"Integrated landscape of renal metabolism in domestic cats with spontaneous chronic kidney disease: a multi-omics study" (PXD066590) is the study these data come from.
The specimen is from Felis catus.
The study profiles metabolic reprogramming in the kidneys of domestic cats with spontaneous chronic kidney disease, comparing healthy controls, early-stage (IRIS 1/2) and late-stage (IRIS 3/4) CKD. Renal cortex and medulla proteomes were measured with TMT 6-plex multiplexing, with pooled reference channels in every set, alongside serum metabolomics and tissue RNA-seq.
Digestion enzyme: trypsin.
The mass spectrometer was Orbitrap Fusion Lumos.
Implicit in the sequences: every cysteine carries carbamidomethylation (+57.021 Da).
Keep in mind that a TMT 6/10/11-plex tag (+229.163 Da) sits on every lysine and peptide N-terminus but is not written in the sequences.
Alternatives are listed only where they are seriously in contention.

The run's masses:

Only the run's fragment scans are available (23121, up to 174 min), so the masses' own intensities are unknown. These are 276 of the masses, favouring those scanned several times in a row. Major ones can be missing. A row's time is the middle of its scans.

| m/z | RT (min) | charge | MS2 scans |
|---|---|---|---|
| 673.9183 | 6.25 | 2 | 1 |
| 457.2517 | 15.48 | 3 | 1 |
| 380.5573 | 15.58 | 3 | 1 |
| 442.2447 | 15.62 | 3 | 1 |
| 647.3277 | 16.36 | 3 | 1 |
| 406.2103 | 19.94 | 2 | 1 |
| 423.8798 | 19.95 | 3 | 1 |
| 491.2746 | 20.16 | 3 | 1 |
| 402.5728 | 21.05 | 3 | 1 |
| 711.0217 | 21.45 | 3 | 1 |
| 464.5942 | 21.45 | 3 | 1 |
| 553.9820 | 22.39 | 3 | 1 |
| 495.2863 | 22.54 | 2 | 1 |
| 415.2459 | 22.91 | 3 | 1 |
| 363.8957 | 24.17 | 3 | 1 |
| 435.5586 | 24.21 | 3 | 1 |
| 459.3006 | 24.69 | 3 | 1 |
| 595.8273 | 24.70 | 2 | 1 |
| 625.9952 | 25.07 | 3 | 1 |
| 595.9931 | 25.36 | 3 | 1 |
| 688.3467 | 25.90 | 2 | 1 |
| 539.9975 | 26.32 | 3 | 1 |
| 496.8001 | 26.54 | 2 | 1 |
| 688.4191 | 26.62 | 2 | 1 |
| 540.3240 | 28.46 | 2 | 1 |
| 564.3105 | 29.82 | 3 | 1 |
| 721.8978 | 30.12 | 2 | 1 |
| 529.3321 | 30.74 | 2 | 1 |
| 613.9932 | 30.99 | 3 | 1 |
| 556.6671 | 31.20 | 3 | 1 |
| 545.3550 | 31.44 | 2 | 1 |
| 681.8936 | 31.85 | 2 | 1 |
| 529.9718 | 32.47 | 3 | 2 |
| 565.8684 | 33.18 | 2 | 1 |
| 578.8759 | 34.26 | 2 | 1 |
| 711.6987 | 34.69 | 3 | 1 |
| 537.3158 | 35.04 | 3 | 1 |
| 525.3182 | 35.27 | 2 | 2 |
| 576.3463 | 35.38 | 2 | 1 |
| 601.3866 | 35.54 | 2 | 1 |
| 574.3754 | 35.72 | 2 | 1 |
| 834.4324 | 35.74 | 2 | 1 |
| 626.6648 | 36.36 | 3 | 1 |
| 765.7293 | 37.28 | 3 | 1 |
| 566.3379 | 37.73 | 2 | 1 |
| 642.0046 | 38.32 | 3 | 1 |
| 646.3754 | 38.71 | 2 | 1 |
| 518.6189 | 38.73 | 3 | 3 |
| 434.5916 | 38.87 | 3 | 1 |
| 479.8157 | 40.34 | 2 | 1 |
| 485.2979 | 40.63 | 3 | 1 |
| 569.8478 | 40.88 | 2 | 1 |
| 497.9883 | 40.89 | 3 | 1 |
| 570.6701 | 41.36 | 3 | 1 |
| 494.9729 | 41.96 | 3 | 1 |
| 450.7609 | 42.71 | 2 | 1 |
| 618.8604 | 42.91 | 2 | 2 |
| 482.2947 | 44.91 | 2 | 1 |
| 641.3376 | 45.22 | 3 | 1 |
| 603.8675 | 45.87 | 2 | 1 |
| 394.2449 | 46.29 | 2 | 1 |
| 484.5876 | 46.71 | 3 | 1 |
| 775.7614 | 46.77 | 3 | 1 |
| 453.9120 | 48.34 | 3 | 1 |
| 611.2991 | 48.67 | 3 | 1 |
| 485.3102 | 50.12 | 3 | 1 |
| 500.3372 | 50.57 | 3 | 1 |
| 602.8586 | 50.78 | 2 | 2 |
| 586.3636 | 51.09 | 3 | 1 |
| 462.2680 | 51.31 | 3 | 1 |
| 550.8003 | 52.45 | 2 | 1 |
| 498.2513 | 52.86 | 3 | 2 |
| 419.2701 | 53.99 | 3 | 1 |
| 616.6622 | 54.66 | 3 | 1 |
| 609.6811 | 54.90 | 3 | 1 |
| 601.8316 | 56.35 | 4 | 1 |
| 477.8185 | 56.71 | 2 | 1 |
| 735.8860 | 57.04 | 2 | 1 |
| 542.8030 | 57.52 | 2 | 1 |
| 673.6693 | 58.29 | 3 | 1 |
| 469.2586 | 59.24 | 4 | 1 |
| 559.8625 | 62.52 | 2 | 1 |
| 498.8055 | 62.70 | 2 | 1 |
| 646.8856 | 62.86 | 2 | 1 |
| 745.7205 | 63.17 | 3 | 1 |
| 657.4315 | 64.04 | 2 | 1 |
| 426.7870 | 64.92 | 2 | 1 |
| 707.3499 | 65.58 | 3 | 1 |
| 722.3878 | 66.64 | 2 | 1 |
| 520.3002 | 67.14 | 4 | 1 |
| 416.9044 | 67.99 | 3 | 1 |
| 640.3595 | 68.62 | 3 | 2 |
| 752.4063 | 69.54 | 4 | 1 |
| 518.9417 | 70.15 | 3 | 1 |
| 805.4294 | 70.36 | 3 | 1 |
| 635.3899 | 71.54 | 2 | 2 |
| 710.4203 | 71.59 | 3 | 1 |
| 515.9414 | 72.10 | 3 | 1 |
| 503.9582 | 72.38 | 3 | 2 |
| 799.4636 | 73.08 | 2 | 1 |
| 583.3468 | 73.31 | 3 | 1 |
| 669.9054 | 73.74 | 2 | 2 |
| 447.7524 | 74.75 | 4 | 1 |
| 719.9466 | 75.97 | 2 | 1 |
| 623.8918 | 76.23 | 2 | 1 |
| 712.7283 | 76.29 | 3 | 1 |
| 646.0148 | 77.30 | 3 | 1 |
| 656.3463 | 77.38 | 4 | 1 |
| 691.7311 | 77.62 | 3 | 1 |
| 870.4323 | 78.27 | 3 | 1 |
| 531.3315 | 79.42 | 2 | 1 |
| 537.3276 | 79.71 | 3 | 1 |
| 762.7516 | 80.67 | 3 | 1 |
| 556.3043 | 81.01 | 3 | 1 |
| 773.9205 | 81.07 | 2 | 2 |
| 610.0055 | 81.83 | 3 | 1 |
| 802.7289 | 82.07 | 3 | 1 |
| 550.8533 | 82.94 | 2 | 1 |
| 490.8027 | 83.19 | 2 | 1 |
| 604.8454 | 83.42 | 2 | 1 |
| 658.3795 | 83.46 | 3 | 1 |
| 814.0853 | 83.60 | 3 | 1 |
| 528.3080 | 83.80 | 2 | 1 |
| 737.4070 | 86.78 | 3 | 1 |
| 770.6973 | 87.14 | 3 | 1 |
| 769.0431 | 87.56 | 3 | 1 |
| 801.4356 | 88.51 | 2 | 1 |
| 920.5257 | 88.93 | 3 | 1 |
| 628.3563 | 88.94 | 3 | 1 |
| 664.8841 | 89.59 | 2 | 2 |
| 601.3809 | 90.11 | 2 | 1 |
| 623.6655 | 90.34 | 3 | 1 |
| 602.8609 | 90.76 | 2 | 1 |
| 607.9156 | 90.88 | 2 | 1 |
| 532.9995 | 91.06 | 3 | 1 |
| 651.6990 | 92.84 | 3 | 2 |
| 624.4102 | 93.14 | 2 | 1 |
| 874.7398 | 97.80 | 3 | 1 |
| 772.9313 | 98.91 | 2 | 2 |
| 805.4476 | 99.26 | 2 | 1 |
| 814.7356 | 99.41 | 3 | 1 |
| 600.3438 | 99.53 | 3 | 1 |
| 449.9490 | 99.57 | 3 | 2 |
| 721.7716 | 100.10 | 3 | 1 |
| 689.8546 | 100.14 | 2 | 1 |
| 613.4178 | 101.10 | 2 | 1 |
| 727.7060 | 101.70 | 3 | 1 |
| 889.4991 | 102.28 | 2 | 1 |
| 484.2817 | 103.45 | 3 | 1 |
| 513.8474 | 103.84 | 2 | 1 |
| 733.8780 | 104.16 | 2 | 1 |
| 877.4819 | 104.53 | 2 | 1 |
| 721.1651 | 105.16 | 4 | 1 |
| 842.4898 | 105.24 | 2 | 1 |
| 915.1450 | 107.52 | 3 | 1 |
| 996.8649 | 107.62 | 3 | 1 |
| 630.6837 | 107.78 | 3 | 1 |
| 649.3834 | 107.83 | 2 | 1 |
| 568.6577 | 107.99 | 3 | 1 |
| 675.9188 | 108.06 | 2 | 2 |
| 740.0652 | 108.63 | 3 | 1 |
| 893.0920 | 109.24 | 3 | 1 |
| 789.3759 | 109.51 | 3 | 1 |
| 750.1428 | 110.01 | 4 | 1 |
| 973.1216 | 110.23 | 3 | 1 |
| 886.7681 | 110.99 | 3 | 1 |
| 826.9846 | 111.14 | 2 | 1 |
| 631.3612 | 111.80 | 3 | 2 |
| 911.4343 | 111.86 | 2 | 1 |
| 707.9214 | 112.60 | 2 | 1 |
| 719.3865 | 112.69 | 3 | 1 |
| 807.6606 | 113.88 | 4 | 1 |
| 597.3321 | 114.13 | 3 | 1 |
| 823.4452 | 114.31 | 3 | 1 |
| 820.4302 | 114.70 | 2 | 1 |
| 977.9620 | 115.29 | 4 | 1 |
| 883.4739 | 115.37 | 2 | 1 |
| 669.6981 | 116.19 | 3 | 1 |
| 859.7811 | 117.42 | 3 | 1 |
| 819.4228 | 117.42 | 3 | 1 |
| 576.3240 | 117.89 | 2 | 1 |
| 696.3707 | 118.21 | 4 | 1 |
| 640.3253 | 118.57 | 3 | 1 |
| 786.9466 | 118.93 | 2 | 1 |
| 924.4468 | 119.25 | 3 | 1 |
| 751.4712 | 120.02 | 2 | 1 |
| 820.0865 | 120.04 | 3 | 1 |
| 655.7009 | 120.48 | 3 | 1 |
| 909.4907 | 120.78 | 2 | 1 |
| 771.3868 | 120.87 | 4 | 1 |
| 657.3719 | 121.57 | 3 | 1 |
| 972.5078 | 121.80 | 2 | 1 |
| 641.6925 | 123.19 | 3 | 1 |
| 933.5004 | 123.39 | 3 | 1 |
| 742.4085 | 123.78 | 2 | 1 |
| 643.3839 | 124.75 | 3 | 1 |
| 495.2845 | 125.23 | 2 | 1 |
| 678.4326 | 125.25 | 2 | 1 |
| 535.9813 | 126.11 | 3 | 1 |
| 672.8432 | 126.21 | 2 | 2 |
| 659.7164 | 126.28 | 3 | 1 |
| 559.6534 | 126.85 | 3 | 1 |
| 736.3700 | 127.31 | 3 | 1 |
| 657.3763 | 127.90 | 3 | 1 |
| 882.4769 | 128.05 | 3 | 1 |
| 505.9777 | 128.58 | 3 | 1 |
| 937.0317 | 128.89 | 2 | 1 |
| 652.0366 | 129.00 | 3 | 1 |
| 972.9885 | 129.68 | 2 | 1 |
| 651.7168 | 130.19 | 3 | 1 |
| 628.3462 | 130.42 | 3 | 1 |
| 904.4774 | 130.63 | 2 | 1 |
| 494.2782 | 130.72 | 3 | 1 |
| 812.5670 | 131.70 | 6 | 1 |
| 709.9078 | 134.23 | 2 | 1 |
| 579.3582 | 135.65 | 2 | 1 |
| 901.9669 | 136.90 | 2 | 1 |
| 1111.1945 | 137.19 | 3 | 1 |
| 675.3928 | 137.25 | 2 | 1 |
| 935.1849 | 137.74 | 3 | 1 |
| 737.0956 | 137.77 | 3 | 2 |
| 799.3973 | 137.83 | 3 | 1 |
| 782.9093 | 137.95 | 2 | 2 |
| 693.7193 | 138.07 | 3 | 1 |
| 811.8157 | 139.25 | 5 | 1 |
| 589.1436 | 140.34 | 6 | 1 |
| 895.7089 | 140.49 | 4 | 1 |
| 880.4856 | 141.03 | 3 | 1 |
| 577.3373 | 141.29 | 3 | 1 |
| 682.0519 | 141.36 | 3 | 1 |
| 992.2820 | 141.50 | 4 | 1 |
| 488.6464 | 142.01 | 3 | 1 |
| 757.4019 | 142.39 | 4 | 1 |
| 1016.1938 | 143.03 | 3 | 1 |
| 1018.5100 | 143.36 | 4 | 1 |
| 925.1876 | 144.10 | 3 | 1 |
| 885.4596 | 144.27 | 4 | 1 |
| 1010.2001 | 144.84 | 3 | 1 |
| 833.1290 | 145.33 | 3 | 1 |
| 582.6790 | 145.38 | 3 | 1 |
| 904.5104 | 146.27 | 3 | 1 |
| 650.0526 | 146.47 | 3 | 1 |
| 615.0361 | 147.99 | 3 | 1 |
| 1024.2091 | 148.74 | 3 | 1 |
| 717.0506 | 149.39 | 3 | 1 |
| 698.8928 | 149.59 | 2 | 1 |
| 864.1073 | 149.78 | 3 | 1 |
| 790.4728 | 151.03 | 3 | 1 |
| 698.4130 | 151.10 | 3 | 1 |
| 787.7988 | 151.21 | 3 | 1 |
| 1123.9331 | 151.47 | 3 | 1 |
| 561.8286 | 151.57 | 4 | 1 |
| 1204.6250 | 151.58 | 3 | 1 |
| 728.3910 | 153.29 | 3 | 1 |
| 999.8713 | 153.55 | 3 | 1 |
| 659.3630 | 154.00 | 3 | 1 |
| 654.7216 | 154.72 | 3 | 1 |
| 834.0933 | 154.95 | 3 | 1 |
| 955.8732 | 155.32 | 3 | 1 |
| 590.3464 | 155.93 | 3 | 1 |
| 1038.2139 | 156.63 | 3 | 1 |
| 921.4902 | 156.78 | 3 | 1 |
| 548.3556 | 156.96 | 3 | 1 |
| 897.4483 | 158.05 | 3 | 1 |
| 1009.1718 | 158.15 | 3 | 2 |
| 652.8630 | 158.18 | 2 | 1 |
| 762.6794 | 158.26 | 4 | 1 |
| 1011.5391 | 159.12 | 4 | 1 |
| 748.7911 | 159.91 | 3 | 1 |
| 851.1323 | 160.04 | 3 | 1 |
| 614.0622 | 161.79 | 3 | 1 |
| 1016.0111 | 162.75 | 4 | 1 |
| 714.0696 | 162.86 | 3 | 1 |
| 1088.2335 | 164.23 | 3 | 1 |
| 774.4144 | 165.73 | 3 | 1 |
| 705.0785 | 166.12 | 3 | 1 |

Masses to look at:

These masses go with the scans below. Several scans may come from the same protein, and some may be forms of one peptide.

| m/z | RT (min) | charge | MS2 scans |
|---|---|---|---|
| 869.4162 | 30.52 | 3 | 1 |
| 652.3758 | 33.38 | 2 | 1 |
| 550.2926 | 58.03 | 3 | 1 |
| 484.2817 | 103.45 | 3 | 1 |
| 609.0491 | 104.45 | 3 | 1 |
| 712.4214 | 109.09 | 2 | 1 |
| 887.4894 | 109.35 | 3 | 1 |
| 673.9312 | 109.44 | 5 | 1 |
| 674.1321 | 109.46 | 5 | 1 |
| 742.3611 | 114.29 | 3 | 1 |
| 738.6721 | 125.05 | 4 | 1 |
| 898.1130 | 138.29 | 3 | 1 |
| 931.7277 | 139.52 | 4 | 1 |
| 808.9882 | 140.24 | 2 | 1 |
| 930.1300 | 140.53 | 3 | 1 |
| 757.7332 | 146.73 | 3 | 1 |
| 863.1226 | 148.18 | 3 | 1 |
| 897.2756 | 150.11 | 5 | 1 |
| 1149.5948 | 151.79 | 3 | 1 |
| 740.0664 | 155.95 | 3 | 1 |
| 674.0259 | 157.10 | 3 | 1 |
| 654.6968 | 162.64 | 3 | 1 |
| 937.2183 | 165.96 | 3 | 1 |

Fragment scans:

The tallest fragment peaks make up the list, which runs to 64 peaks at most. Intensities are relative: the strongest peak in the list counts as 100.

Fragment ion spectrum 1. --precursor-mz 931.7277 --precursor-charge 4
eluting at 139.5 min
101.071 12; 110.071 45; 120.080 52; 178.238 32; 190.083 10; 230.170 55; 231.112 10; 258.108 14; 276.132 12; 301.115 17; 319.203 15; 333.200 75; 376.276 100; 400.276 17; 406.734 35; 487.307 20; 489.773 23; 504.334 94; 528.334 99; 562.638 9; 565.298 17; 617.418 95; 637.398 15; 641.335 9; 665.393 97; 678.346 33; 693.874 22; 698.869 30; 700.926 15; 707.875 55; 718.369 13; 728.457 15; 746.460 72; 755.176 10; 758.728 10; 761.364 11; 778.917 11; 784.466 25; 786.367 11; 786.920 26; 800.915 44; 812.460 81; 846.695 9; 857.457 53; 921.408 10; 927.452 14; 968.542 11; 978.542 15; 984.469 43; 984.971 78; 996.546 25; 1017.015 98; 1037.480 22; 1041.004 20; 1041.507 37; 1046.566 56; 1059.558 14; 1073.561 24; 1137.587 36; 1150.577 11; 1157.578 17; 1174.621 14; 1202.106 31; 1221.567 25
Peptide call: AVQHFPSPPSHWLFGDIQEFQDGQELQK
Estimated confidence: almost certain
Peak labels:
* 376.28 = y1+ +K
* 504.33 = y2+ +Q
* 617.42 = y3+ +L
* 746.46 = y4+ +E
* 1046.57 = y7+ +DGQ
* 1174.62 = y8+ +Q
* 400.28 = b2+ +AV
* 528.33 = b3+ +Q
* 665.39 = b4+ +H
* 333.20 = b4++
* 812.46 = b5+ +F
* 406.73 = b5++
* 996.55 = b7+ +PS
* 707.88 = b11++
* 800.92 = b12++ +W
* 857.46 = b13++ +L
* 1017.02 = b16++ +FGD
* 678.35 = b16+++
* 1073.56 = b17++ +I
* 1137.59 = b18++ +Q
* 758.73 = b18+++
* 1202.11 = b19++ +E
* 487.31 = y2-NH3+
* 728.46 = y4-H2O+
* 978.54 = b7-H2O+
* 489.77 = b7-H2O++
* 698.87 = b11-H2O++
* 637.40 = a4+
* 784.47 = a5+
* 258.11 = int QE
* 276.13 = int FQ
* 301.12 = int QDG
* 718.37 = int PPSHWL
* 101.07 = Imm-Q
* 110.07 = Imm-H
* 120.08 = Imm-F
* 230.17 = cleaved tag

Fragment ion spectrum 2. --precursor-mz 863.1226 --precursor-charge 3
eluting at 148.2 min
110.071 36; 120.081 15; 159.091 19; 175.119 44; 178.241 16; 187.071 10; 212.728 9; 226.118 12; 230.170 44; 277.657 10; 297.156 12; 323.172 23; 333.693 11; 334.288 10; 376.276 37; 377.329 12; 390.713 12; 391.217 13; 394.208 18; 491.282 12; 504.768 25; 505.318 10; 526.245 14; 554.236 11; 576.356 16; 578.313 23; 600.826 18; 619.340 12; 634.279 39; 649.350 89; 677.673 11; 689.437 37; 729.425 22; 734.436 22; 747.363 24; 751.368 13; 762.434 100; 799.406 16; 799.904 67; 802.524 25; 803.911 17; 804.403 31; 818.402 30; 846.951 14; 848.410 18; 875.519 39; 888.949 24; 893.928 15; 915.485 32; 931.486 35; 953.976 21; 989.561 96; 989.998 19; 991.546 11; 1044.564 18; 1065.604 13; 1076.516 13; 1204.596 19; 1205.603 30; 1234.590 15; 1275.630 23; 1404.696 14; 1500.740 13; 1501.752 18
Peptide call: FQNNDIDTGWLDHLIAEK
Estimated confidence: almost certain
Peak labels:
* 376.28 = y1+ +K
* 505.32 = y2+ +E
* 576.36 = y3+ +A
* 689.44 = y4+ +I
* 802.52 = y5+ +L
* 619.34 = b3+ +FQN
* 848.41 = b5+ +ND
* 1076.52 = b7+ +ID
* 1234.59 = b9+ +TG
* 110.07 = Imm-H
* 120.08 = Imm-F
* 159.09 = Imm-W
* 230.17 = cleaved tag
Likely interfering peptide: NFSAIINPPQACILAIGASEDR, 3+, precursor 862.79. Ions: y1+ 175.12, b2+ 491.28, b3+ 578.31, y6+ 634.28, b4+ 649.35, y7+ 747.36, b5+ 762.43, y8+ 818.40, b6+ 875.52, y9+ 931.49, b7+ 989.56, y10+ 1044.56, y11+ 1204.60, y12+ 1275.63, y14+ 1500.74

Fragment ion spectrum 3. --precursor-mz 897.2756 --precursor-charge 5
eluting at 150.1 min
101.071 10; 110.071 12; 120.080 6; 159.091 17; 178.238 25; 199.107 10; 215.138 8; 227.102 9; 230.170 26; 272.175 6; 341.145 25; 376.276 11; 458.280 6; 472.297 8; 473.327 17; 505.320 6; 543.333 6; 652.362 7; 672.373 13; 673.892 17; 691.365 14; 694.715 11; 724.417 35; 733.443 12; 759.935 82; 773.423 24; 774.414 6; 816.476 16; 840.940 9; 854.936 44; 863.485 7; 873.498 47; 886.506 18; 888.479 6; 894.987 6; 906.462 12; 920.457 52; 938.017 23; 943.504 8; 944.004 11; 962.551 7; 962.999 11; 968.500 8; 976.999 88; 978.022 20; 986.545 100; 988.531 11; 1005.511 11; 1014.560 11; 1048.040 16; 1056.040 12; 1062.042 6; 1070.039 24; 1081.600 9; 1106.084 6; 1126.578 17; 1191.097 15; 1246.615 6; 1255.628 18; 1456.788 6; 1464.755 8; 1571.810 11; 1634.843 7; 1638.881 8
Peptide call: ELAETLQQSNIDHMLWLEQPENIATCIALRPYPK picked at isotope +2
Estimated confidence: almost certain
Peak labels:
* 376.28 = y1+ +K
* 473.33 = y2+ +P
* 733.44 = y4+ +PY
* 673.89 = y9++
* 724.42 = y10++ +T
* 759.94 = y11++ +A
* 816.48 = y12++ +I
* 873.50 = y13++ +N
* 938.02 = y14++ +E
* 986.55 = y15++ +P
* 472.30 = b2+ +EL
* 543.33 = b3+ +A
* 672.37 = b4+ +E
* 773.42 = b5+ +T
* 886.51 = b6+ +L
* 1014.56 = b7+ +Q
* 1456.79 = b11+
* 1571.81 = b12+ +D
* 854.94 = b13++ +H
* 920.46 = b14++ +M
* 977.00 = b15++ +L
* 1070.04 = b16++ +W
* 1126.58 = b17++ +L
* 1191.10 = b18++ +E
* 1106.08 = y17-H2O++
* 1246.62 = b19-NH3++
* 199.11 = int PE-CO
* 215.14 = int TL
* 227.10 = int PE
* 341.15 = int PEN
* 101.07 = Imm-Q
* 110.07 = Imm-H
* 159.09 = Imm-W
* 230.17 = cleaved tag

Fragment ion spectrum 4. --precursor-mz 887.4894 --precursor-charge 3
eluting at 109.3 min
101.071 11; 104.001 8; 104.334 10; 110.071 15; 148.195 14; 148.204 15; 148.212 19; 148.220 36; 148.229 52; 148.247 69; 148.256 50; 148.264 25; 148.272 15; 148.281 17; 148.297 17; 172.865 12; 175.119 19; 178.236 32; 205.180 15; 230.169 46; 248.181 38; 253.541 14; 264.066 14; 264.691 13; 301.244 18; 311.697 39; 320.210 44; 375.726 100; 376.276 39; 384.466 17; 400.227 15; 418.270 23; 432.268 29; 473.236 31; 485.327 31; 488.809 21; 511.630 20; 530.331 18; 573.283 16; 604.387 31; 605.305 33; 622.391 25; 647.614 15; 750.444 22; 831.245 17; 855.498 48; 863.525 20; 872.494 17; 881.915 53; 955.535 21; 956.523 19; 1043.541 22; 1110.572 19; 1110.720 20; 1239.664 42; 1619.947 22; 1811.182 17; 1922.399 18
Peptide call: AAIHQILTENTPVSEQLSVPQR
Estimated confidence: highly likely
Peak labels:
* 175.12 = y1+ +R
* 400.23 = y3+ +PQ
* 956.52 = y8+
* 1043.54 = y9+ +S
* 1239.66 = y11+ +PV
* 485.33 = b3+ +AAI
* 622.39 = b4+ +H
* 311.70 = b4++
* 750.44 = b5+ +Q
* 375.73 = b5++
* 863.53 = b6+ +I
* 432.27 = b6++
* 488.81 = b7++ +L
* 530.33 = b8-H2O++
* 101.07 = Imm-Q
* 110.07 = Imm-H
* 230.17 = cleaved tag

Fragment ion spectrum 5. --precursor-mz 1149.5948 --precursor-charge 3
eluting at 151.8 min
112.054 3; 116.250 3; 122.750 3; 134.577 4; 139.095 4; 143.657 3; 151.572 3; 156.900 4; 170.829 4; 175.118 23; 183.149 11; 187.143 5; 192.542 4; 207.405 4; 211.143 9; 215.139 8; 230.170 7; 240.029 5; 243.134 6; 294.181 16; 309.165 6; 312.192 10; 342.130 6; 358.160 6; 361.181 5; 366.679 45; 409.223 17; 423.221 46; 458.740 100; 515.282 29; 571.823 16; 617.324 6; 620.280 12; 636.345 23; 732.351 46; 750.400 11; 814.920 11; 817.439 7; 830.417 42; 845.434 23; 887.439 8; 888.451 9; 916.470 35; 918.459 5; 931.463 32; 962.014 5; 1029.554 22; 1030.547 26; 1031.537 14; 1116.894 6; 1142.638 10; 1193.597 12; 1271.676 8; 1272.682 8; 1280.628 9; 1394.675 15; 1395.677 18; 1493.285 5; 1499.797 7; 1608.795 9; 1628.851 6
Peptide call: YSHDIALLELDEPLTLNSYVTPICVADR
Estimated confidence: almost certain
Peak labels:
* 175.12 = y1+ +R
* 361.18 = y3+ +AD
* 620.28 = y5+ +CV
* 830.42 = y7+ +PI
* 931.46 = y8+ +T
* 1193.60 = y10+ +YV
* 1280.63 = y11+ +S
* 1394.68 = y12+ +N
* 1608.80 = y14+ +TL
* 617.32 = b3+ +YSH
* 309.17 = b3++
* 732.35 = b4+ +D
* 366.68 = b4++
* 845.43 = b5+ +I
* 423.22 = b5++
* 916.47 = b6+ +A
* 458.74 = b6++
* 1029.55 = b7+ +L
* 515.28 = b7++
* 1142.64 = b8+ +L
* 571.82 = b8++
* 1271.68 = b9+ +E
* 636.35 = b9++
* 1499.80 = b11+ +LD
* 750.40 = b11++
* 814.92 = b12++ +E
* 817.44 = a5+
* 183.15 = int PL-CO
* 187.14 = int LT-CO
* 211.14 = int PL
* 215.14 = int LT
* 243.13 = int LE
* 294.18 = int PLT-H2O
* 312.19 = int PLT
* 342.13 = int DEP
* 358.16 = int ELD
* 230.17 = cleaved tag
* 1272.68 = b9+ isotope
* 1395.68 = y12+ isotope

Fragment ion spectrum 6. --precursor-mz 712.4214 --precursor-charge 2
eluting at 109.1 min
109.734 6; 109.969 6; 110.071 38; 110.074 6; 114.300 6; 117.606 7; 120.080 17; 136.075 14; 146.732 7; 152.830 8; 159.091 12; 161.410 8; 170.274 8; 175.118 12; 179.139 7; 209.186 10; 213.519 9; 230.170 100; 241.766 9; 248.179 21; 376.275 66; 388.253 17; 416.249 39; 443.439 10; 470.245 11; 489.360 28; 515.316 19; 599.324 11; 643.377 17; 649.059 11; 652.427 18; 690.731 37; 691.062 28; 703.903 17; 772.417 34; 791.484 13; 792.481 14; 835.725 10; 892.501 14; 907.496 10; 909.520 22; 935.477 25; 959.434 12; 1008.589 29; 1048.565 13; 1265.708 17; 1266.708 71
Peptide call: WVQEYIK
Estimated confidence: almost certain
Peak labels:
* 376.28 = y1+ +K
* 489.36 = y2+ +I
* 652.43 = y3+ +Y
* 909.52 = y5+ +QE
* 1008.59 = y6+ +V
* 416.25 = b1+ +W
* 515.32 = b2+ +V
* 643.38 = b3+ +Q
* 772.42 = b4+ +E
* 935.48 = b5+ +Y
* 1048.57 = b6+ +I
* 892.50 = y5-NH3+
* 388.25 = a1+
* 703.90 = precursor-NH3++
* 136.08 = Imm-Y
* 159.09 = Imm-W
* 230.17 = cleaved tag

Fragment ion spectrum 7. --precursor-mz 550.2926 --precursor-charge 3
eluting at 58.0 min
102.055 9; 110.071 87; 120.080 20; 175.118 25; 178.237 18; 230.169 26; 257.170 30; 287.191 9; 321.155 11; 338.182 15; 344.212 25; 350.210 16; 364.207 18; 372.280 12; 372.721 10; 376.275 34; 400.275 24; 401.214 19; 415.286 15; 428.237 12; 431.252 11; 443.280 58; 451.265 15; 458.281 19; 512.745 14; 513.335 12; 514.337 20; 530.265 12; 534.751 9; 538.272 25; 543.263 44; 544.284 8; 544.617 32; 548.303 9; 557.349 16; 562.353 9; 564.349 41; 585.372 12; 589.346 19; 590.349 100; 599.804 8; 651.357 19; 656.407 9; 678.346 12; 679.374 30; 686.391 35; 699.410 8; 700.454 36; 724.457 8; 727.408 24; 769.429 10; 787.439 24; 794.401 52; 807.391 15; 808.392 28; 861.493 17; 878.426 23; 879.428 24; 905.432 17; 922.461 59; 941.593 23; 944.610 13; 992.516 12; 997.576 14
Peptide call: NVFHQDDIIYR
Estimated confidence: almost certain
Peak labels:
* 175.12 = y1+ +R
* 338.18 = y2+ +Y
* 451.27 = y3+ +I
* 564.35 = y4+ +I
* 679.37 = y5+ +D
* 794.40 = y6+ +D
* 922.46 = y7+ +Q
* 530.27 = y8++ +H
* 344.21 = b1+ +N
* 443.28 = b2+ +V
* 590.35 = b3+ +F
* 727.41 = b4+ +H
* 364.21 = b4++
* 428.24 = b5++ +Q
* 543.26 = b7++ +DD
* 599.80 = b8++ +I
* 321.16 = y2-NH3+
* 905.43 = y7-NH3+
* 534.75 = b7-NH3++
* 415.29 = a2+
* 562.35 = a3+
* 699.41 = a4+
* 544.28 = precursor-H2O+++
* 544.62 = precursor-NH3+++
* 110.07 = Imm-H
* 120.08 = Imm-F
* 230.17 = cleaved tag

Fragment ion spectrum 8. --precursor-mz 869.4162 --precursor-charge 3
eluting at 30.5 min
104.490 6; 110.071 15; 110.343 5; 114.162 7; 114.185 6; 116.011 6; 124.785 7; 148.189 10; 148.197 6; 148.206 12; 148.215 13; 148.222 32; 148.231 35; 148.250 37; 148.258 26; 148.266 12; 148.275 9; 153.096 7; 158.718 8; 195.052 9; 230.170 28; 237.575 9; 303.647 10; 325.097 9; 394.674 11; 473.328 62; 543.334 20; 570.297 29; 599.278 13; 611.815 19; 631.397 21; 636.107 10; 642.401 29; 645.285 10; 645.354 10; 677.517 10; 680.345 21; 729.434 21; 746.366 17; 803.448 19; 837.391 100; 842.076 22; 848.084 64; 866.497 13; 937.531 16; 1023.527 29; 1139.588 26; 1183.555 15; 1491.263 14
Peptide call: LEAVSHASDM(ox)HCGYGDSAPK
Estimated confidence: almost certain
Peak labels:
* 473.33 = y2+ +PK
* 631.40 = y4+ +SA
* 803.45 = y6+ +GD
* 1023.53 = y8+ +GY
* 1183.56 = y9+ +C
* 543.33 = b3+ +LEA
* 642.40 = b4+ +V
* 729.43 = b5+ +S
* 866.50 = b6+ +H
* 937.53 = b7+ +A
* 1139.59 = b9+ +SD
* 570.30 = b9++
* 848.08 = precursor-CH4SO+++
* 110.07 = Imm-H
* 230.17 = cleaved tag

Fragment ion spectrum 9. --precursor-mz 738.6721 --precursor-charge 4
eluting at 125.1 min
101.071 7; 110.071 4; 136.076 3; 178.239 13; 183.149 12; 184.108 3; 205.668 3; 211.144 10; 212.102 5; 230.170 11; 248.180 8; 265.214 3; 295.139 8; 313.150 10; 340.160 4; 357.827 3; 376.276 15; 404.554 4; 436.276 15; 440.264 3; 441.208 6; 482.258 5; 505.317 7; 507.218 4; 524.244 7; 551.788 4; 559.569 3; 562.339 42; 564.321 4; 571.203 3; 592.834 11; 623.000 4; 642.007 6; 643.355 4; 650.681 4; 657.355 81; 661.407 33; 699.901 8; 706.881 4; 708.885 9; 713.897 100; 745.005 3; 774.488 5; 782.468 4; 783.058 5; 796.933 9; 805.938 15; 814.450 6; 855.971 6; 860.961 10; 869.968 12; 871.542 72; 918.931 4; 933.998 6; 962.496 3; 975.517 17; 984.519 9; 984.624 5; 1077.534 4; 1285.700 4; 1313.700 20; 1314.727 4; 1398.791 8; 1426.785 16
Peptide call: VRPAEPFTGELPSQQTLPIVGEK
Estimated confidence: almost certain
Peak labels:
* 376.28 = y1+ +K
* 505.32 = y2+ +E
* 562.34 = y3+ +G
* 661.41 = y4+ +V
* 774.49 = y5+ +I
* 871.54 = y6+ +P
* 436.28 = y6++
* 984.62 = y7+ +L
* 782.47 = b5+
* 440.26 = b6++ +P
* 564.32 = b8++ +FT
* 592.83 = b9++ +G
* 1313.70 = b10+ +E
* 657.36 = b10++
* 1426.79 = b11+ +L
* 713.90 = b11++
* 805.94 = b13++ +PS
* 869.97 = b14++ +Q
* 934.00 = b15++ +Q
* 984.52 = b16++ +T
* 796.93 = b13-H2O++
* 860.96 = b14-H2O++
* 975.52 = b16-H2O++
* 1285.70 = a10+
* 1398.79 = a11+
* 183.15 = int LP-CO
* 211.14 = int LP
* 295.14 = int PSQ-H2O
* 313.15 = int PSQ
* 441.21 = int PSQQ
* 101.07 = Imm-Q
* 230.17 = cleaved tag

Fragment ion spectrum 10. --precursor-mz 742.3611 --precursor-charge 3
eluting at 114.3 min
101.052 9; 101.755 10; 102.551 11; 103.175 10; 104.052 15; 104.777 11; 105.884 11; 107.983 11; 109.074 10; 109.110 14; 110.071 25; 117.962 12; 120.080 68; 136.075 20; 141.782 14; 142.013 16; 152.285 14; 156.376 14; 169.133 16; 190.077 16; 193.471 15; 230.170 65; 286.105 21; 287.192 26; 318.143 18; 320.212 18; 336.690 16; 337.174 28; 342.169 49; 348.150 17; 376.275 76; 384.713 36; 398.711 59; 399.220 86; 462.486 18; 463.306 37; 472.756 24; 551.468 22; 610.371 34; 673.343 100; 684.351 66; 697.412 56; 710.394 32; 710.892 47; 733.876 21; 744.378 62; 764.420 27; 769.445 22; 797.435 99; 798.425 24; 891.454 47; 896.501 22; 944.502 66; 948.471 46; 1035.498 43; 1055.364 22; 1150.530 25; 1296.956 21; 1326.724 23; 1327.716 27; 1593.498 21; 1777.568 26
Peptide call: HSTELFMDSGFAPLCQR
Estimated confidence: almost certain
Peak labels:
* 673.34 = y5+
* 337.17 = y5++
* 744.38 = y6+ +A
* 891.45 = y7+ +F
* 948.47 = y8+ +G
* 1035.50 = y9+ +S
* 1150.53 = y10+ +D
* 684.35 = b4+
* 797.44 = b5+ +L
* 399.22 = b5++
* 944.50 = b6+ +F
* 472.76 = b6++
* 769.45 = a5+
* 104.05 = Imm-M
* 110.07 = Imm-H
* 120.08 = Imm-F
* 230.17 = cleaved tag

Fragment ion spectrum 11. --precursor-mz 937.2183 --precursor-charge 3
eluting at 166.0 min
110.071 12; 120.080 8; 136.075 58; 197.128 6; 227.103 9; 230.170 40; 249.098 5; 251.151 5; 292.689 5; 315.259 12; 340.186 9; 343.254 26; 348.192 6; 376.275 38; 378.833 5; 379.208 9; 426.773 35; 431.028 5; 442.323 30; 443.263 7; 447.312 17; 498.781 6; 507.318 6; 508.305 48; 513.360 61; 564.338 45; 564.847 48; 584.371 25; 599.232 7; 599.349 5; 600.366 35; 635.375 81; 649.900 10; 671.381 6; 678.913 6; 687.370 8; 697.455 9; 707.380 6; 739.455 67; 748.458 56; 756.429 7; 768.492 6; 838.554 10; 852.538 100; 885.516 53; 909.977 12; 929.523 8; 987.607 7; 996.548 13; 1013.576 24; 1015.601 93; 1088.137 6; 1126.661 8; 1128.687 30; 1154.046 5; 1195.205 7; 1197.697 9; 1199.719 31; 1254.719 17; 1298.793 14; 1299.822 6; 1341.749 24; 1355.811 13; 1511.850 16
Peptide call: IVAPELYIAVGISGAIQHLAGMK
Estimated confidence: almost certain
Peak labels:
* 376.28 = y1+ +K
* 507.32 = y2+ +M
* 564.34 = y3+ +G
* 635.38 = y4+ +A
* 748.46 = y5+ +L
* 885.52 = y6+ +H
* 443.26 = y6++
* 1013.58 = y7+ +Q
* 1126.66 = y8+ +I
* 1197.70 = y9+ +A
* 599.35 = y9++
* 1254.72 = y10+ +G
* 1341.75 = y11+ +S
* 671.38 = y11++
* 1511.85 = y13+ +GI
* 756.43 = y13++
* 343.25 = b1+ +I
* 442.32 = b2+ +V
* 513.36 = b3+ +A
* 739.46 = b5+ +PE
* 852.54 = b6+ +L
* 1015.60 = b7+ +Y
* 1128.69 = b8+ +I
* 1199.72 = b9+ +A
* 1298.79 = b10+ +V
* 1355.81 = b11+ +G
* 1088.14 = b19++
* 996.55 = y7-NH3+
* 498.78 = y7-NH3++
* 315.26 = a1+
* 987.61 = a7+
* 227.10 = int PE
* 251.15 = int HL
* 340.19 = int PEL
* 348.19 = int YIA
* 379.21 = int IQH
* 687.37 = int PELYIA
* 110.07 = Imm-H
* 136.08 = Imm-Y
* 230.17 = cleaved tag

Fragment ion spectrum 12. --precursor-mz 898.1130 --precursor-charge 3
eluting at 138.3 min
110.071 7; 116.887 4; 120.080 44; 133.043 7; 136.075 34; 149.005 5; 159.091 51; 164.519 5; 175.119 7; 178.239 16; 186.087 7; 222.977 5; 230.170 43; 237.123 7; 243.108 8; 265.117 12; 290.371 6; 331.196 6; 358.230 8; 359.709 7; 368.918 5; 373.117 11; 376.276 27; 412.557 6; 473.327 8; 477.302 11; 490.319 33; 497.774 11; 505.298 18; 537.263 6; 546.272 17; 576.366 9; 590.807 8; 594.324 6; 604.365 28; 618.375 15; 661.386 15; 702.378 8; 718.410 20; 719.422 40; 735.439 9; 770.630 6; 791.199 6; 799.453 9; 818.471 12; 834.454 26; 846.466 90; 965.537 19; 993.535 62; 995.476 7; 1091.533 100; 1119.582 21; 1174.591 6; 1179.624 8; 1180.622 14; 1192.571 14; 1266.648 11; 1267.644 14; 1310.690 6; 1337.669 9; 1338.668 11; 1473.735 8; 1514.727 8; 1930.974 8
Peptide call: AGFVGGQFWSAYTPCDTQNK
Estimated confidence: almost certain
Peak labels:
* 376.28 = y1+ +K
* 490.32 = y2+ +N
* 618.38 = y3+ +Q
* 719.42 = y4+ +T
* 834.45 = y5+ +D
* 1091.53 = y7+ +PC
* 546.27 = y7++
* 1192.57 = y8+ +T
* 358.23 = b2+ +AG
* 505.30 = b3+ +F
* 604.37 = b4+ +V
* 661.39 = b5+ +G
* 718.41 = b6+ +G
* 846.47 = b7+ +Q
* 993.54 = b8+ +F
* 1179.62 = b9+ +W
* 1266.65 = b10+ +S
* 1337.67 = b11+ +A
* 537.26 = y7-H2O++
* 477.30 = a3+
* 818.47 = a7+
* 965.54 = a8+
* 186.09 = int GQ
* 237.12 = int YT-CO
* 243.11 = int QN
* 265.12 = int YT
* 373.12 = int PCD
* 120.08 = Imm-F
* 133.04 = Imm-C(cam)
* 136.08 = Imm-Y
* 159.09 = Imm-W
* 230.17 = cleaved tag
* 1267.64 = b10+ isotope
* 1338.67 = b11+ isotope

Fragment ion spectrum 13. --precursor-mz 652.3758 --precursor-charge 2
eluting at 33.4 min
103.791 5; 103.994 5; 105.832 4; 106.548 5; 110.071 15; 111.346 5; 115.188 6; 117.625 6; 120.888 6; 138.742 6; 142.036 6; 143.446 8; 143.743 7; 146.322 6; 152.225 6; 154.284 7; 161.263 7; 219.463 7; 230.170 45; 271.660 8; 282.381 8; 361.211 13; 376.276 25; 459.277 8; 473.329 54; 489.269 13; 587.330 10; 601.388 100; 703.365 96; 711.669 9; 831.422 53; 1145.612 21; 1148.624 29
Peptide call: MQVDPQK
Estimated confidence: less likely
Peak labels:
* 376.28 = y1+ +K
* 601.39 = y3+ +PQ
* 361.21 = b1+ +M
* 489.27 = b2+ +Q
* 703.37 = b4+ +VD
* 230.17 = cleaved tag

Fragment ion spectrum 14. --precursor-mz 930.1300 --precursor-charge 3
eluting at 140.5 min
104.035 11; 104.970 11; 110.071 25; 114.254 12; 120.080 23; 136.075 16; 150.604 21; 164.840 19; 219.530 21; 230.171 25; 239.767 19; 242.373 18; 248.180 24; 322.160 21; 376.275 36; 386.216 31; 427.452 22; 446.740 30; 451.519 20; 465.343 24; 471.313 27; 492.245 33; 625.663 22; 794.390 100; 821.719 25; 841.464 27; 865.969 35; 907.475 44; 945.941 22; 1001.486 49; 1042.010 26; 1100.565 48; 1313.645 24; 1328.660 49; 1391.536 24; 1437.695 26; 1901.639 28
Peptide call: QLPDGTCVVEFQFMLPSSHPNR
Estimated confidence: highly likely
Peak labels:
* 386.22 = y3+ +PNR
* 794.39 = y7+
* 907.48 = y8+ +L
* 1313.65 = y11+ +QFM
* 471.31 = b2+ +QL
* 841.46 = b6+
* 1001.49 = b7+ +C
* 1100.57 = b8+ +V
* 1328.66 = b10+ +VE
* 110.07 = Imm-H
* 120.08 = Imm-F
* 230.17 = cleaved tag

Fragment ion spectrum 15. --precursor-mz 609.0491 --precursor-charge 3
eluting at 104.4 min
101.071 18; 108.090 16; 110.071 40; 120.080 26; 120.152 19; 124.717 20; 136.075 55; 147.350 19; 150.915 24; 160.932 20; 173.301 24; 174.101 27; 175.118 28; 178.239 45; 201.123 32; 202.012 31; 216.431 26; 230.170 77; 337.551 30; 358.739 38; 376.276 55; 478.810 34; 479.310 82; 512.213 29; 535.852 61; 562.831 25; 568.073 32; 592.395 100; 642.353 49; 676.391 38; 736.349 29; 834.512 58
Peptide call: KELQLIPEQLR
Estimated confidence: almost certain
Peak labels:
* 175.12 = y1+ +R
* 642.35 = y5+
* 358.74 = b2++ +KE
* 479.31 = b4++ +LQ
* 535.85 = b5++ +L
* 592.40 = b6++ +I
* 101.07 = Imm-Q
* 230.17 = cleaved tag

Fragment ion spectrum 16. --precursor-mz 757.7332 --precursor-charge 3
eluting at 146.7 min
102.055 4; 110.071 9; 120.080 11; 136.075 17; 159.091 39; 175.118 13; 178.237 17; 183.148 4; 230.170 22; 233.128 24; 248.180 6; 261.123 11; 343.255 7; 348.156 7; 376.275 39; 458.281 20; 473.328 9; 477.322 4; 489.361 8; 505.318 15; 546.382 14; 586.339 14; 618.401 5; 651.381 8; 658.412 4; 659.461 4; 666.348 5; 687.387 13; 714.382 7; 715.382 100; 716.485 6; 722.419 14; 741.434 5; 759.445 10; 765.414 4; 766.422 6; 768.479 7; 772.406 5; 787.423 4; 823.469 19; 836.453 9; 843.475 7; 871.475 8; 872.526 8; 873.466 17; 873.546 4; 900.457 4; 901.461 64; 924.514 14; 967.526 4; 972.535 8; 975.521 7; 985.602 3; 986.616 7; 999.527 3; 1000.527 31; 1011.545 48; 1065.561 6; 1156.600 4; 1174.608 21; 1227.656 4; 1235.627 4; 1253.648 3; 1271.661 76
Peptide call: LDQEWVPYSTTASLYIR
Estimated confidence: almost certain
Peak labels:
* 175.12 = y1+ +R
* 651.38 = y5+
* 722.42 = y6+ +A
* 823.47 = y7+ +T
* 924.51 = y8+ +T
* 1011.55 = y9+ +S
* 1174.61 = y10+ +Y
* 1271.66 = y11+ +P
* 343.26 = b1+ +L
* 458.28 = b2+ +D
* 586.34 = b3+ +Q
* 715.38 = b4+ +E
* 901.46 = b5+ +W
* 1000.53 = b6+ +V
* 1156.60 = y10-H2O+
* 1253.65 = y11-H2O+
* 687.39 = a4+
* 873.47 = a5+
* 972.54 = a6+
* 233.13 = int PY-CO
* 261.12 = int PY
* 348.16 = int PYS
* 102.06 = Imm-E
* 136.08 = Imm-Y
* 159.09 = Imm-W
* 230.17 = cleaved tag

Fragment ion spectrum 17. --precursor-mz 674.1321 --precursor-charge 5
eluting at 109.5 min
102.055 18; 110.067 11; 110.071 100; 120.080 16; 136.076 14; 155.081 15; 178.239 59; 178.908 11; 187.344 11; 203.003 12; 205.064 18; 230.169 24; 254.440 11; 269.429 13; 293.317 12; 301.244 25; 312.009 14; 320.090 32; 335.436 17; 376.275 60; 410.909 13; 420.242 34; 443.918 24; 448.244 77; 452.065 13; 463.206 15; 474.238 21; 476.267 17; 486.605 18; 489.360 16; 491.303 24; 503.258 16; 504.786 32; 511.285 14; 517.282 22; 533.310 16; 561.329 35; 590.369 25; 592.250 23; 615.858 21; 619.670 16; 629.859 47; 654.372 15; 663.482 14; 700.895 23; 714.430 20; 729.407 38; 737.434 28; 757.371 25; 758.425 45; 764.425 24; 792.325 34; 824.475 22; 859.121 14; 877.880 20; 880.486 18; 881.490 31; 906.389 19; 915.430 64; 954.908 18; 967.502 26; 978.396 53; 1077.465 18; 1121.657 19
Peptide call: GTELQHLLHAAGPGPWQEHVADAEECAGR picked at isotope +1
Estimated confidence: almost certain
Peak labels:
* 463.21 = y4+
* 592.25 = y5+ +E
* 792.33 = y7+ +AE
* 978.40 = y9+ +AD
* 1077.47 = y10+ +V
* 877.88 = y15++
* 906.39 = y16++ +G
* 954.91 = y17++ +P
* 517.28 = b3+ +GTE
* 758.43 = b5+ +LQ
* 448.24 = b6++ +H
* 504.79 = b7++ +L
* 1121.66 = b8+ +L
* 561.33 = b8++
* 629.86 = b9++ +H
* 420.24 = b9+++
* 443.92 = b10+++ +A
* 700.90 = b11++ +A
* 729.41 = b12++ +G
* 486.61 = b12+++
* 155.08 = int GP
* 102.06 = Imm-E
* 110.07 = Imm-H
* 230.17 = cleaved tag

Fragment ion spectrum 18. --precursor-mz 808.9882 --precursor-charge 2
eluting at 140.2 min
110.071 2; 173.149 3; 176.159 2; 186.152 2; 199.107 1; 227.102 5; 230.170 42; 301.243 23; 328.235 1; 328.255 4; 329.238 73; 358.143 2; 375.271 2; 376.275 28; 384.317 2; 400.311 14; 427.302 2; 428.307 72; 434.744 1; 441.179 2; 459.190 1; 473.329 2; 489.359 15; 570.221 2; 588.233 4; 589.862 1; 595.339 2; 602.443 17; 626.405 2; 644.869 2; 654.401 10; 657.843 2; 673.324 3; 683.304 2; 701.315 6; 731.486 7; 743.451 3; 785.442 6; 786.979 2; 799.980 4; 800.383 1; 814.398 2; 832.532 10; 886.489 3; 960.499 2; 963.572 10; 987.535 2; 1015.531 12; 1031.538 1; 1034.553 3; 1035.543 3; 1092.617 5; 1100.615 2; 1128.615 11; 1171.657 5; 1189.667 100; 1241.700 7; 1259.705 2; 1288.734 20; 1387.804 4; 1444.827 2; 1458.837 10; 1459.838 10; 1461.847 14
Peptide call: VVPEMTELLK
Estimated confidence: almost certain
Peak labels:
* 376.28 = y1+ +K
* 489.36 = y2+ +L
* 602.44 = y3+ +L
* 731.49 = y4+ +E
* 832.53 = y5+ +T
* 963.57 = y6+ +M
* 1092.62 = y7+ +E
* 1189.67 = y8+ +P
* 595.34 = y8++
* 1288.73 = y9+ +V
* 644.87 = y9++
* 329.24 = b1+ +V
* 428.31 = b2+ +V
* 654.40 = b4+ +PE
* 785.44 = b5+ +M
* 886.49 = b6+ +T
* 1015.53 = b7+ +E
* 1128.62 = b8+ +L
* 1241.70 = b9+ +L
* 1171.66 = y8-H2O+
* 301.24 = a1+
* 400.31 = a2+
* 626.41 = a4+
* 987.54 = a7+
* 1100.62 = a8+
* 799.98 = precursor-H2O++
* 199.11 = int PE-CO
* 227.10 = int PE
* 358.14 = int PEM
* 459.19 = int PEMT
* 588.23 = int PEMTE
* 701.32 = int PEMTEL
* 230.17 = cleaved tag

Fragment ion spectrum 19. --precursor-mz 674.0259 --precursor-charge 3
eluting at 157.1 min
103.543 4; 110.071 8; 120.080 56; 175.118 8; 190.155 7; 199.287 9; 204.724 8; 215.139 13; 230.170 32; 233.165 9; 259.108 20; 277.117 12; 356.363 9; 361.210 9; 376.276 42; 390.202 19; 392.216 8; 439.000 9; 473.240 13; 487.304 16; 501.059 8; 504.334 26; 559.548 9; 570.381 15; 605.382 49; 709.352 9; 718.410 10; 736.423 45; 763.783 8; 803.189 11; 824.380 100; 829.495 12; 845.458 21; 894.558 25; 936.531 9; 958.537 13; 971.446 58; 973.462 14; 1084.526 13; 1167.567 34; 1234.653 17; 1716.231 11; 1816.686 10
Peptide call: MNFSDFLTVMTQK
Estimated confidence: almost certain
Peak labels:
* 376.28 = y1+ +K
* 504.33 = y2+ +Q
* 605.38 = y3+ +T
* 736.42 = y4+ +M
* 936.53 = y6+ +TV
* 361.21 = b1+ +M
* 709.35 = b4+ +NFS
* 824.38 = b5+ +D
* 971.45 = b6+ +F
* 1084.53 = b7+ +L
* 487.30 = y2-NH3+
* 718.41 = y4-H2O+
* 1167.57 = b8-H2O+
* 215.14 = int LT
* 120.08 = Imm-F
* 230.17 = cleaved tag

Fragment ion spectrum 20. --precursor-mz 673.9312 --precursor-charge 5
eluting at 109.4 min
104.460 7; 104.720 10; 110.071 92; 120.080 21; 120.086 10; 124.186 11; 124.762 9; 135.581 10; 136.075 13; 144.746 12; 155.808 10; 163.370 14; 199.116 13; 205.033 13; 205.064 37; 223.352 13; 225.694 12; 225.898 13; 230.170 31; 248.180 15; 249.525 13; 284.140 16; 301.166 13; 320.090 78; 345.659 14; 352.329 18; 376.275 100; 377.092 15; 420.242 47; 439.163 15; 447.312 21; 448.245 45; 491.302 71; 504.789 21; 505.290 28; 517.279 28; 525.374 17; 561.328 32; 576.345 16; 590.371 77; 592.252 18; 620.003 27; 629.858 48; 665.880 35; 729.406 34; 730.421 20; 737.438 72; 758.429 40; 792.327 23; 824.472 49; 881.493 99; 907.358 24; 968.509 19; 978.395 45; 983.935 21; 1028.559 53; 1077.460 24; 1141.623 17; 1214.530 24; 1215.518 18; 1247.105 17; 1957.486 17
Peptide call: GTELQHLLHAAGPGPWQEHVADAEECAGR
Estimated confidence: highly likely
Peak labels:
* 592.25 = y5+
* 792.33 = y7+ +AE
* 907.36 = y8+ +D
* 978.40 = y9+ +A
* 1077.46 = y10+ +V
* 1214.53 = y11+ +H
* 517.28 = b3+ +GTE
* 758.43 = b5+ +LQ
* 448.25 = b6++ +H
* 504.79 = b7++ +L
* 561.33 = b8++ +L
* 629.86 = b9++ +H
* 420.24 = b9+++
* 729.41 = b12++ +AAG
* 110.07 = Imm-H
* 230.17 = cleaved tag

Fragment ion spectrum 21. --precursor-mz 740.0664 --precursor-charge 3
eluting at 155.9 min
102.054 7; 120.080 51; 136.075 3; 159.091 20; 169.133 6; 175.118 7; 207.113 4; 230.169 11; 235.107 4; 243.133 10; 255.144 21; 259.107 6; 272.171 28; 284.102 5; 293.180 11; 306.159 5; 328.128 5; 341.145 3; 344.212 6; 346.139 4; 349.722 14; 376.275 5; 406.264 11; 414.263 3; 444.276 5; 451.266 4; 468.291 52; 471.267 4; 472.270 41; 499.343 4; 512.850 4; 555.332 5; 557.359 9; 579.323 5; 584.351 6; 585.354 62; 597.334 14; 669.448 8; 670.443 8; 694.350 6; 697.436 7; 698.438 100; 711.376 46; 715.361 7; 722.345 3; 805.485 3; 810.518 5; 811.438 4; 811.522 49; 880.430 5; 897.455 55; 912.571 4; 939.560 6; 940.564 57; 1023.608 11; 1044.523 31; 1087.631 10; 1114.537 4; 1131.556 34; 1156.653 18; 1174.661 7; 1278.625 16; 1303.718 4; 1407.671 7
Peptide call: NQLLLEFSFWNEPVPR
Estimated confidence: almost certain
Peak labels:
* 175.12 = y1+ +R
* 272.17 = y2+ +P
* 468.29 = y4+ +PV
* 597.33 = y5+ +E
* 711.38 = y6+ +N
* 897.46 = y7+ +W
* 1044.52 = y8+ +F
* 1131.56 = y9+ +S
* 1278.63 = y10+ +F
* 1407.67 = y11+ +E
* 344.21 = b1+ +N
* 472.27 = b2+ +Q
* 585.35 = b3+ +L
* 698.44 = b4+ +L
* 811.52 = b5+ +L
* 940.56 = b6+ +E
* 1087.63 = b7+ +F
* 1174.66 = b8+ +S
* 255.14 = y2-NH3+
* 451.27 = y4-NH3+
* 579.32 = y5-H2O+
* 694.35 = y6-NH3+
* 880.43 = y7-NH3+
* 1114.54 = y9-NH3+
* 1156.65 = b8-H2O+
* 1303.72 = b9-H2O+
* 444.28 = a2+
* 557.36 = a3+
* 670.44 = a4+
* 912.57 = a6+
* 207.11 = int FS-CO
* 235.11 = int FS
* 243.13 = int LE
* 341.15 = int NEP
* 102.05 = Imm-E
* 120.08 = Imm-F
* 159.09 = Imm-W
* 230.17 = cleaved tag

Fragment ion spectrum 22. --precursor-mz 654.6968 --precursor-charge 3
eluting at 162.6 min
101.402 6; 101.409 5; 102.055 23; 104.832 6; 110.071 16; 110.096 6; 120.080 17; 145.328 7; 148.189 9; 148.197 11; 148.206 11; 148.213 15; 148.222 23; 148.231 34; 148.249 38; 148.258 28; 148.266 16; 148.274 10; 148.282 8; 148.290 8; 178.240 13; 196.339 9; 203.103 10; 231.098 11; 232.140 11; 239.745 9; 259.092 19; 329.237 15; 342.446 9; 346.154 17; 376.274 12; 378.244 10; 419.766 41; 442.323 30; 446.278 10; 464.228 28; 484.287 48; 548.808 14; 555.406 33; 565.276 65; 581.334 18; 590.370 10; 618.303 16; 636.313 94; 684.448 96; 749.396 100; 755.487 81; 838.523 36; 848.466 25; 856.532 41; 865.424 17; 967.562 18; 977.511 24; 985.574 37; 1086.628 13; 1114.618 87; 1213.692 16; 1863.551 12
Peptide call: VILEATEEVLATTMGR
Estimated confidence: almost certain
Peak labels:
* 232.14 = y2+ +GR
* 464.23 = y4+ +TM
* 565.28 = y5+ +T
* 636.31 = y6+ +A
* 749.40 = y7+ +L
* 848.47 = y8+ +V
* 977.51 = y9+ +E
* 329.24 = b1+ +V
* 442.32 = b2+ +I
* 555.41 = b3+ +L
* 684.45 = b4+ +E
* 755.49 = b5+ +A
* 856.53 = b6+ +T
* 985.57 = b7+ +E
* 1114.62 = b8+ +E
* 1213.69 = b9+ +V
* 346.15 = y3-NH3+
* 618.30 = y6-H2O+
* 838.52 = b6-H2O+
* 967.56 = b7-H2O+
* 1086.63 = a8+
* 203.10 = int TT
* 231.10 = int TE
* 259.09 = int EE
* 102.06 = Imm-E

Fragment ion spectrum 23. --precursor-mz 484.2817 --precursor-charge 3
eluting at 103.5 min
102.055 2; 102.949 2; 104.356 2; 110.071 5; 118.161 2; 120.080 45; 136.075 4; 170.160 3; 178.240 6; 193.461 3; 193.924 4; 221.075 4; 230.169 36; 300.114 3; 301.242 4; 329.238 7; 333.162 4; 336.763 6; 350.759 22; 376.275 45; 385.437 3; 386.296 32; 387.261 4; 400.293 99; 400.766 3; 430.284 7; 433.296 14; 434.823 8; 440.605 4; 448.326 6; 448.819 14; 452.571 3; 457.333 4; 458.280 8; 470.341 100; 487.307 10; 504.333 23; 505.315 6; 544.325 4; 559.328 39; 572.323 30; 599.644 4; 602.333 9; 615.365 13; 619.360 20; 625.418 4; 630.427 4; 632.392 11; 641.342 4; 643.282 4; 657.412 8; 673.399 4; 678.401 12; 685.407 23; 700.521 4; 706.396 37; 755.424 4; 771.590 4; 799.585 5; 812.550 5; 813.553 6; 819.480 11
Peptide call: VENLFNEK
Estimated confidence: almost certain
Peak labels:
* 376.28 = y1+ +K
* 505.32 = y2+ +E
* 619.36 = y3+ +N
* 329.24 = b1+ +V
* 458.28 = b2+ +E
* 572.32 = b3+ +N
* 685.41 = b4+ +L
* 487.31 = y2-H2O+
* 602.33 = y3-NH3+
* 301.24 = a1+
* 430.28 = a2+
* 544.33 = a3+
* 657.41 = a4+
* 102.06 = Imm-E
* 120.08 = Imm-F
* 230.17 = cleaved tag

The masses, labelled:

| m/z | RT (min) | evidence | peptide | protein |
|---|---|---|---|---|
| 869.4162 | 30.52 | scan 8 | LEAVSHASDM(ox)HCGYGDSAPK | CAP1 |
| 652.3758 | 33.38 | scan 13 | MQVDPQK (only a guess) | SLC25A3, if the peptide is right |
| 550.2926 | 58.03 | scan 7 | NVFHQDDIIYR | CYP4A11 |
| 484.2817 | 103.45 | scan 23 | VENLFNEK | GTF2I |
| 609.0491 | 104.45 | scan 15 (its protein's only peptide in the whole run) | KELQLIPEQLR | NUP88 (rests on one peptide) |
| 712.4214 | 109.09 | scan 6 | WVQEYIK | CCL16 |
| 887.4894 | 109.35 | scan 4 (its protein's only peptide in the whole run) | AAIHQILTENTPVSEQLSVPQR | TDRKH (rests on one peptide) |
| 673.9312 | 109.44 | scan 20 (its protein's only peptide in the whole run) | GTELQHLLHAAGPGPWQEHVADAEECAGR | MST1 (rests on one peptide) |
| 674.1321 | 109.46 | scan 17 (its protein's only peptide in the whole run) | GTELQHLLHAAGPGPWQEHVADAEECAGR picked at isotope +1 | MST1 (rests on one peptide) |
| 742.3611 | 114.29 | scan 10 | HSTELFMDSGFAPLCQR | ACACB |
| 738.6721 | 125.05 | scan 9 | VRPAEPFTGELPSQQTLPIVGEK | ACACB |
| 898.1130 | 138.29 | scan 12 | AGFVGGQFWSAYTPCDTQNK | DPEP1 |
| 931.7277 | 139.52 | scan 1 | AVQHFPSPPSHWLFGDIQEFQDGQELQK | CYP4A11 |
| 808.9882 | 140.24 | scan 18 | VVPEMTELLK | ETFA |
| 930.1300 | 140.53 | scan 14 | QLPDGTCVVEFQFMLPSSHPNR | ACACB |
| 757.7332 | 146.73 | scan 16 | LDQEWVPYSTTASLYIR | BCAT1 |
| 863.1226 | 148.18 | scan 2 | FQNNDIDTGWLDHLIAEK | ACACB |
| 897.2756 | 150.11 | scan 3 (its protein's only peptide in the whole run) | ELAETLQQSNIDHMLWLEQPENIATCIALRPYPK picked at isotope +2 | PTRHD1 (rests on one peptide) |
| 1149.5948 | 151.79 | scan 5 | YSHDIALLELDEPLTLNSYVTPICVADR | F9 |
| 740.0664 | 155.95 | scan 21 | NQLLLEFSFWNEPVPR | NIPSNAP2 |
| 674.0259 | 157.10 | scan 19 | MNFSDFLTVMTQK | CETN2 |
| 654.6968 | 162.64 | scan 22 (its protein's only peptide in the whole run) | VILEATEEVLATTMGR | GARRE1 (rests on one peptide) |
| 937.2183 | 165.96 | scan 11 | IVAPELYIAVGISGAIQHLAGMK | ETFA |

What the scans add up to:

- Scans 1 and 7: 2 peptides of Cytochrome P450 family 4 subfamily A member 11 (CYP4A11, A0ABI7ZPL5). These scans cover residues 47-74 and 234-244 of its 510 residues.
- Scans 2, 9, 10 and 14: 4 peptides of acetyl-CoA carboxylase (ACACB, A0ABI8AE72). These scans cover residues 744-761, 967-989, 1311-1332 and 1347-1363 of its 2456 residues.
- Scans 11 and 18: 2 peptides of Electron transfer flavoprotein subunit alpha, mitochondrial (ETFA, A0ABI7Y222). These scans cover residues 354-376 and 407-416 of its 418 residues.